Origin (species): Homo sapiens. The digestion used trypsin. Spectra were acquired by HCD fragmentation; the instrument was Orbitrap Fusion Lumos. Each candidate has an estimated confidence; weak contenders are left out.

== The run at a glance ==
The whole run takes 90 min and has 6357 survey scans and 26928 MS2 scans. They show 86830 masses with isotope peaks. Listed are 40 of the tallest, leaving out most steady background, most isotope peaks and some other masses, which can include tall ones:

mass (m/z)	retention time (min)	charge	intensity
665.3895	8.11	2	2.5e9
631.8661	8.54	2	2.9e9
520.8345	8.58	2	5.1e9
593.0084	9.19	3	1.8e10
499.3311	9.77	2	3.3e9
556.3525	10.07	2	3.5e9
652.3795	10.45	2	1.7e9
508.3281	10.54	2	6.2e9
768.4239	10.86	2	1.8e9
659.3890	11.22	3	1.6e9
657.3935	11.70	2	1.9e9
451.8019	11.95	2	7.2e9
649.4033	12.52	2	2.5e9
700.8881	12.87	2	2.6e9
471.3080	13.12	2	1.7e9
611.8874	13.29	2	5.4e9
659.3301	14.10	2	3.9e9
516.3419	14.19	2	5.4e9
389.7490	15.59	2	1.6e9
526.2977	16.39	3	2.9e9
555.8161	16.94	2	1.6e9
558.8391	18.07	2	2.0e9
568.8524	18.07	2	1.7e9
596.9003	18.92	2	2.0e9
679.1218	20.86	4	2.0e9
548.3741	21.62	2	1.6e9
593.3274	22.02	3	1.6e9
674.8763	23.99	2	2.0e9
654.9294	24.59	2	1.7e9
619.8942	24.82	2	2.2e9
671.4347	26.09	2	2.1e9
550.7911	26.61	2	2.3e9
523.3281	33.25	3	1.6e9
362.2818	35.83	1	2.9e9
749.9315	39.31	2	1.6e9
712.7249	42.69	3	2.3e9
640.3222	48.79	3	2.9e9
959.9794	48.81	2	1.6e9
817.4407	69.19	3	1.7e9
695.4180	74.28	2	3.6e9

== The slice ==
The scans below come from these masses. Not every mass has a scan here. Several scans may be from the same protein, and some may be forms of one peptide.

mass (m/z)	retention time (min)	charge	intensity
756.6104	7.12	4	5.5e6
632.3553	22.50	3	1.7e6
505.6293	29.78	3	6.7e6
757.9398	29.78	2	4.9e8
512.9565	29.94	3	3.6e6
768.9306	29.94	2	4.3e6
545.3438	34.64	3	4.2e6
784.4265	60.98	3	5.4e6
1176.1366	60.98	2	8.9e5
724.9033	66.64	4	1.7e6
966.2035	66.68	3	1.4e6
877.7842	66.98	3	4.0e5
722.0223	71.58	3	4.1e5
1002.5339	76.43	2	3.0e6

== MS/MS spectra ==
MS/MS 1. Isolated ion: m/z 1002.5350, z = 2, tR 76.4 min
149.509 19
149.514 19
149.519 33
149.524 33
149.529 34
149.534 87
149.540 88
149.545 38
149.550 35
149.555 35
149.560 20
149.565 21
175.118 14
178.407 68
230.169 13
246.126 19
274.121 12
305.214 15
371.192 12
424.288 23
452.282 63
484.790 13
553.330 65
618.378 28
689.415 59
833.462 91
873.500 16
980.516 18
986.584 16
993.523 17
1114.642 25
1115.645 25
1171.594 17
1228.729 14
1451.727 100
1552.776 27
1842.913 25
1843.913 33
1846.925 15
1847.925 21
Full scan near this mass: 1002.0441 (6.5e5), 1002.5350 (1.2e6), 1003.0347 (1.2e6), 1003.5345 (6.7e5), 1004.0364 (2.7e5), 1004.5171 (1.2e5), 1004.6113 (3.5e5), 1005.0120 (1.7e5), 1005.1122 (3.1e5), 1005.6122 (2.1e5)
Top hit: (tmtpro)-FTPGTFTN(deam)QIQAAFR (confidence 40%)
Source protein: Small ribosomal subunit protein uS2 (RPSA, P08865), if the peptide is right
Fragment ions: 1451.727 = y(13) | 833.462 = y(7) | 553.330 = b(2) | 452.282 = b(1) | 1552.776 = y(14) | 424.288 = a(1) | 993.523 = parent-H2O 2+ | 1171.594 = b(8) | 305.214 = tag ion | 175.118 = y(1)

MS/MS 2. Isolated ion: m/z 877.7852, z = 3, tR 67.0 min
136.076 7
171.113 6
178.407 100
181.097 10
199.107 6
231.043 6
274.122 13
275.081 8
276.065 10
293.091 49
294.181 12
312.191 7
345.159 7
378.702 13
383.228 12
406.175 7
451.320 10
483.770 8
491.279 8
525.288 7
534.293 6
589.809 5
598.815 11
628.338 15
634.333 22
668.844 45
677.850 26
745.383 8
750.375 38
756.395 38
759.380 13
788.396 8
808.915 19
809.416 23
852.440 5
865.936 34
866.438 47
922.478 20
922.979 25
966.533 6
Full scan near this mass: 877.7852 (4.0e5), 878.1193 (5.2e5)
Top hit: (tmtpro)-ADHQPLTEASYVNLPTIALC(cam)N (confidence 99%)
Source protein: Small ribosomal subunit protein uS2 (RPSA, P08865) (or a close relative)
Fragment ions: 293.091 = y(2) | 866.438 = b(13) 2+ M+1 | 668.844 = b(10)-H2O 2+ | 750.375 = b(11)-H2O 2+ | 756.395 = b(4) | 865.936 = b(13) 2+ | 677.850 = b(10) 2+ | 922.979 = b(14) 2+ M+1 | 809.416 = b(12) 2+ M+1 | 634.333 = b(9) 2+ | 922.478 = b(14) 2+ | 808.915 = b(12) 2+ | 628.338 = b(3) | 378.702 = b(4) 2+ | 274.122 = int. LC(cam) | 759.380 = b(11) 2+ | 294.181 = int. PLT-H2O | 383.228 = int. PTIA | 598.815 = b(8) 2+ | 181.097 = int. PT-H2O | 276.065 = y(2)-NH3 | 275.081 = y(2)-H2O | 491.279 = b(2) | 483.770 = b(6) 2+ | 788.396 = y(7) | 312.191 = int. PLT | 136.076 = Y immonium | 345.159 = int. ALC(cam) | 525.288 = b(7)-H2O 2+ | 406.175 = y(3) | 534.293 = b(7) 2+ | 966.533 = b(6) | 199.107 = int. PT | 171.113 = int. PT-CO | 589.809 = b(8)-H2O 2+

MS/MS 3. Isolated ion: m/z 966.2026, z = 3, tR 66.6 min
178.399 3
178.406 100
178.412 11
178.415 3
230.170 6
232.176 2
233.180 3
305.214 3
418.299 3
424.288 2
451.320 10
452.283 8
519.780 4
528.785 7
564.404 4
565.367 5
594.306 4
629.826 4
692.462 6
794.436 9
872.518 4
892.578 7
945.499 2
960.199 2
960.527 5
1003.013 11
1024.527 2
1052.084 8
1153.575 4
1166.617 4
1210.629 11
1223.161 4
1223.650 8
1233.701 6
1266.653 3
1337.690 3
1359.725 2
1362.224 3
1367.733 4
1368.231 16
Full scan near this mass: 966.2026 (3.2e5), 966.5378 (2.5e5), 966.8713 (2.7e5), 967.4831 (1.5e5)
Top hit: (tmtpro)-FLNDTEELAVARPEDTVGALK(tmtpro) (confidence 99%)
Source protein: Transmembrane and ubiquitin-like domain-containing protein 2 (TMUB2, Q71RG4)
Fragment ions: 1003.013 = b(15) 2+ | 451.320 = y(1) | 794.436 = b(4) | 452.283 = b(1) | 1052.084 = y(17) 2+ | 1223.650 = b(20) 2+ | 892.578 = y(6) | 1233.701 = y(9) | 692.462 = y(4) | 960.527 = parent-NH3 3+ | 565.367 = b(2) | 1223.161 = y(20) 2+ | 564.404 = y(2) | 1153.575 = b(7) | 1166.617 = y(19) 2+ | 872.518 = y(14) 2+ | 305.214 = tag ion | 1266.653 = b(8) | 1337.690 = b(9) | 1024.527 = b(6) | 424.288 = a(1) | 945.499 = b(14) 2+ | 960.199 = parent-H2O 3+

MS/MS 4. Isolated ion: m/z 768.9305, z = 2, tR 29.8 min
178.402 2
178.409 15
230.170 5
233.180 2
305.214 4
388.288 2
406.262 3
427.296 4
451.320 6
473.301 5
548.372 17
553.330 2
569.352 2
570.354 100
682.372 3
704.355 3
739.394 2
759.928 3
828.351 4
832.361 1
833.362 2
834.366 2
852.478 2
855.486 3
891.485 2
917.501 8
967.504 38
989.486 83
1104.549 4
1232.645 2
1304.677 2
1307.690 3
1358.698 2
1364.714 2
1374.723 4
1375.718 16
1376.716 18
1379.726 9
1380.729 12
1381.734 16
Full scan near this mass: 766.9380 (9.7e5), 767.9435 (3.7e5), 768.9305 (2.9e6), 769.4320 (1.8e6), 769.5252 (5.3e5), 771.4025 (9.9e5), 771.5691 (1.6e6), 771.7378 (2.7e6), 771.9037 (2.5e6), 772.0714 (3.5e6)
Top hit: (tmtpro)-TFEGIDPK(tmtpro) with a sodium ion in place of a proton (+21.982 Da) (unlocalised) (confidence 90%)
Source protein: Rab GDP dissociation inhibitor beta (GDI2, P50395)
Fragment ions: 989.486 = b(6) | 967.504 = y(6)-NH3 | 548.372 = y(2) | 451.320 = y(1) | 305.214 = tag ion | 682.372 = b(3) | 406.262 = b(1) | 759.928 = parent-H2O 2+ | 855.486 = y(5) | 739.394 = b(4) | 852.478 = b(5) | 553.330 = b(2)

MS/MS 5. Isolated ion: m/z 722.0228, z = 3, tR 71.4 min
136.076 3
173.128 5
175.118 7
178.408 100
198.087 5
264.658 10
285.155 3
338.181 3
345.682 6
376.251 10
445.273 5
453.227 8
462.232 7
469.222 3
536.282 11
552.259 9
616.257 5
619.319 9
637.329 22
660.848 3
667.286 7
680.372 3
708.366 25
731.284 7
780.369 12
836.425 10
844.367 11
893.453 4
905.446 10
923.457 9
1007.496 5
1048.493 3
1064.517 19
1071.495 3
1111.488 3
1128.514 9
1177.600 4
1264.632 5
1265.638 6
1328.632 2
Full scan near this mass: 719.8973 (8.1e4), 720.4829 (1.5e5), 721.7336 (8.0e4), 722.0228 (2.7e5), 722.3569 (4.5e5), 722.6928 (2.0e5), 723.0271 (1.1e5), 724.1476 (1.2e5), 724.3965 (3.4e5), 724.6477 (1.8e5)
Top hit: (tmtpro)-AC(cam)TAQSLGNLLDM(ox)MYR (confidence 90%); alternatively (tmtpro)-AC(cam)TAQSLGNLLDMM(ox)YR (confidence 5%)
The peaks do not settle the modification site.
Source protein: Deoxyguanosine kinase, mitochondrial (DGUOK, Q16854)
Fragment ions (top candidate): 708.366 = b(4) | 637.329 = b(3) | 1064.517 = y(9)-CH4SO | 780.369 = y(6)-CH4SO | 844.367 = y(6) | 536.282 = b(2) | 836.425 = b(5) | 905.446 = b(6)-H2O | 376.251 = b(1) | 552.259 = y(4)-CH4SO | 619.319 = b(3)-H2O | 1128.514 = y(9) | 923.457 = b(6) | 731.284 = y(5) | 667.286 = y(5)-CH4SO | 175.118 = y(1) | 1265.638 = y(11)-CH4SO M+1 | 616.257 = y(4) | 1264.632 = y(11)-CH4SO | 1007.496 = y(8)-CH4SO | 893.453 = y(7)-CH4SO | 1177.600 = y(10)-CH4SO | 680.372 = a(4) | 338.181 = y(2) | 1071.495 = y(8) | 136.076 = Y immonium | 285.155 = int. LGN | 469.222 = y(3) | 1111.488 = y(9)-NH3 | 1328.632 = y(11)

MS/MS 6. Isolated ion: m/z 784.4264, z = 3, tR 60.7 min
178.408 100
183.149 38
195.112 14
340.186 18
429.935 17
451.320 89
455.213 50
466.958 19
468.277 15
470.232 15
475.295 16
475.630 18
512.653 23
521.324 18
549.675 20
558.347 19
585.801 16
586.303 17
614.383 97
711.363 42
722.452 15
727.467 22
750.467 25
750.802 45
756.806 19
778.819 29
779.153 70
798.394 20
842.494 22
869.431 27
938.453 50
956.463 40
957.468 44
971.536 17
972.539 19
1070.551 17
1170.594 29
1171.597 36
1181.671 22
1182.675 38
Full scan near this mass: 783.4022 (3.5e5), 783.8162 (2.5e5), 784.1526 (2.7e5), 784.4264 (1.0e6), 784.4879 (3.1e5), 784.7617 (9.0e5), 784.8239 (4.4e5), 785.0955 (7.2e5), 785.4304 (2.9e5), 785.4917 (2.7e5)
Top hit: (tmtpro)-YGGESASITPLEDLYK(tmtpro) (confidence 99%)
Source protein: Rab GDP dissociation inhibitor beta (GDI2, P50395)
Fragment ions: 614.383 = y(2) | 451.320 = y(1) | 938.453 = b(7)-H2O | 455.213 = int. PLED | 957.468 = b(7) M+1 | 711.363 = b(4) | 956.463 = b(7) | 1171.597 = b(9) M+1 | 1170.594 = b(9) | 869.431 = b(6) | 727.467 = y(3) | 1181.671 = y(7) | 842.494 = y(4) | 798.394 = b(5) | 972.539 = y(5) M+1 | 340.186 = int. PLE | 971.536 = y(5) | 468.277 = b(1)

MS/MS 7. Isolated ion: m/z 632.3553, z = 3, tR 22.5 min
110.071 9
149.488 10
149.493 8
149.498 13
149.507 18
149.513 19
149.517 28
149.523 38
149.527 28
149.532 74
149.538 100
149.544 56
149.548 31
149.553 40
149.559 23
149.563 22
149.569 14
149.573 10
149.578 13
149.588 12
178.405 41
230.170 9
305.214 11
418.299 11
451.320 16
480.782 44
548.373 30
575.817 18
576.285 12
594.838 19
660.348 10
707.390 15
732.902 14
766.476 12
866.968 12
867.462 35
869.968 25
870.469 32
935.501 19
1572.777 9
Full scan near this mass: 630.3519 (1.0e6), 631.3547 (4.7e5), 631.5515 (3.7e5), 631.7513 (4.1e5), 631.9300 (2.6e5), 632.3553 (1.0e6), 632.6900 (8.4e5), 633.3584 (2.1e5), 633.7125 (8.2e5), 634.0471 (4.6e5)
Top hit: unassigned

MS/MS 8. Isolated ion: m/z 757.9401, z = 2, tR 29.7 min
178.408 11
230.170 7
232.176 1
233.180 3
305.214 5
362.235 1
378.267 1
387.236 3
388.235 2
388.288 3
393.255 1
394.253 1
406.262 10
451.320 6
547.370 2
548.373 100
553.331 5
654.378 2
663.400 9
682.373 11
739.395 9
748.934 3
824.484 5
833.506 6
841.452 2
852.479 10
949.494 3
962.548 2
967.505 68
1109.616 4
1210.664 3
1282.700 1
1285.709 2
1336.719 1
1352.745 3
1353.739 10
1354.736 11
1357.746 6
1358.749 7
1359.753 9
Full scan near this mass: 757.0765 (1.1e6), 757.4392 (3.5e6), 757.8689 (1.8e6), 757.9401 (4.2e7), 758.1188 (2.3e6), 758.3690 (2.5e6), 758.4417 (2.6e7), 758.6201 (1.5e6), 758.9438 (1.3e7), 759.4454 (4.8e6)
Relative to scan 4, this peptide measures about 21.98 Da lighter. Shared peaks include that scan's b(1), b(2), b(3), b(4), b(5), y(1) and y(2). Shifted by that mass: scan 4's b(6) to 967.505, y(5) to 833.506.
Top hit: (tmtpro)-TFEGIDPK(tmtpro) (confidence 99%)
Source protein: Rab GDP dissociation inhibitor beta (GDI2, P50395)
Fragment ions: 548.373 = y(2) | 967.505 = b(6) | 682.373 = b(3) | 406.262 = b(1) | 852.479 = b(5) | 739.395 = b(4) | 663.400 = y(3) | 833.506 = y(5) | 451.320 = y(1) | 824.484 = a(5) | 305.214 = tag ion | 553.331 = b(2) | 1109.616 = y(7) | 748.934 = parent-H2O 2+ | 949.494 = b(6)-H2O | 962.548 = y(6) | 654.378 = a(3) | 378.267 = a(1)

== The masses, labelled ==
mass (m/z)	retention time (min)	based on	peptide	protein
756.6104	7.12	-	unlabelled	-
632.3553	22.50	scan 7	unlabelled	-
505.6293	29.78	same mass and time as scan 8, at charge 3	(tmtpro)-TFEGIDPK(tmtpro)	GDI2
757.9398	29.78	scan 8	(tmtpro)-TFEGIDPK(tmtpro)	GDI2
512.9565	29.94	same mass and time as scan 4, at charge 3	(tmtpro)-TFEGIDPK(tmtpro) with a sodium ion in place of a proton (+21.982 Da) (unlocalised)	GDI2
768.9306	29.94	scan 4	(tmtpro)-TFEGIDPK(tmtpro) and a sodium ion in place of a proton (+21.982 Da), position not fixed by the fragments	GDI2
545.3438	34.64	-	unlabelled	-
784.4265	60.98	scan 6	(tmtpro)-YGGESASITPLEDLYK(tmtpro)	GDI2
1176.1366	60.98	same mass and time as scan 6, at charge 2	(tmtpro)-YGGESASITPLEDLYK(tmtpro)	GDI2
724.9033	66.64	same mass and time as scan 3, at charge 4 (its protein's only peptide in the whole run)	(tmtpro)-FLNDTEELAVARPEDTVGALK(tmtpro)	TMUB2 (rests on one peptide)
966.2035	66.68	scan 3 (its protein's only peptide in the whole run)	(tmtpro)-FLNDTEELAVARPEDTVGALK(tmtpro)	TMUB2 (rests on one peptide)
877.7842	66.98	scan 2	(tmtpro)-ADHQPLTEASYVNLPTIALC(cam)N	RPSA (or a close relative)
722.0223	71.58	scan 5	(tmtpro)-AC(cam)TAQSLGNLLDM(ox)MYR (site uncertain)	DGUOK
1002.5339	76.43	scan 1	(tmtpro)-FTPGTFTN(deam)QIQAAFR (only a guess)	RPSA, if the peptide is right

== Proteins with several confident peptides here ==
- Scans 4, 6 and 8: 2 peptides of Rab GDP dissociation inhibitor beta (GDI2, P50395). These scans cover residues 39-54 and 157-164 of its 445 residues.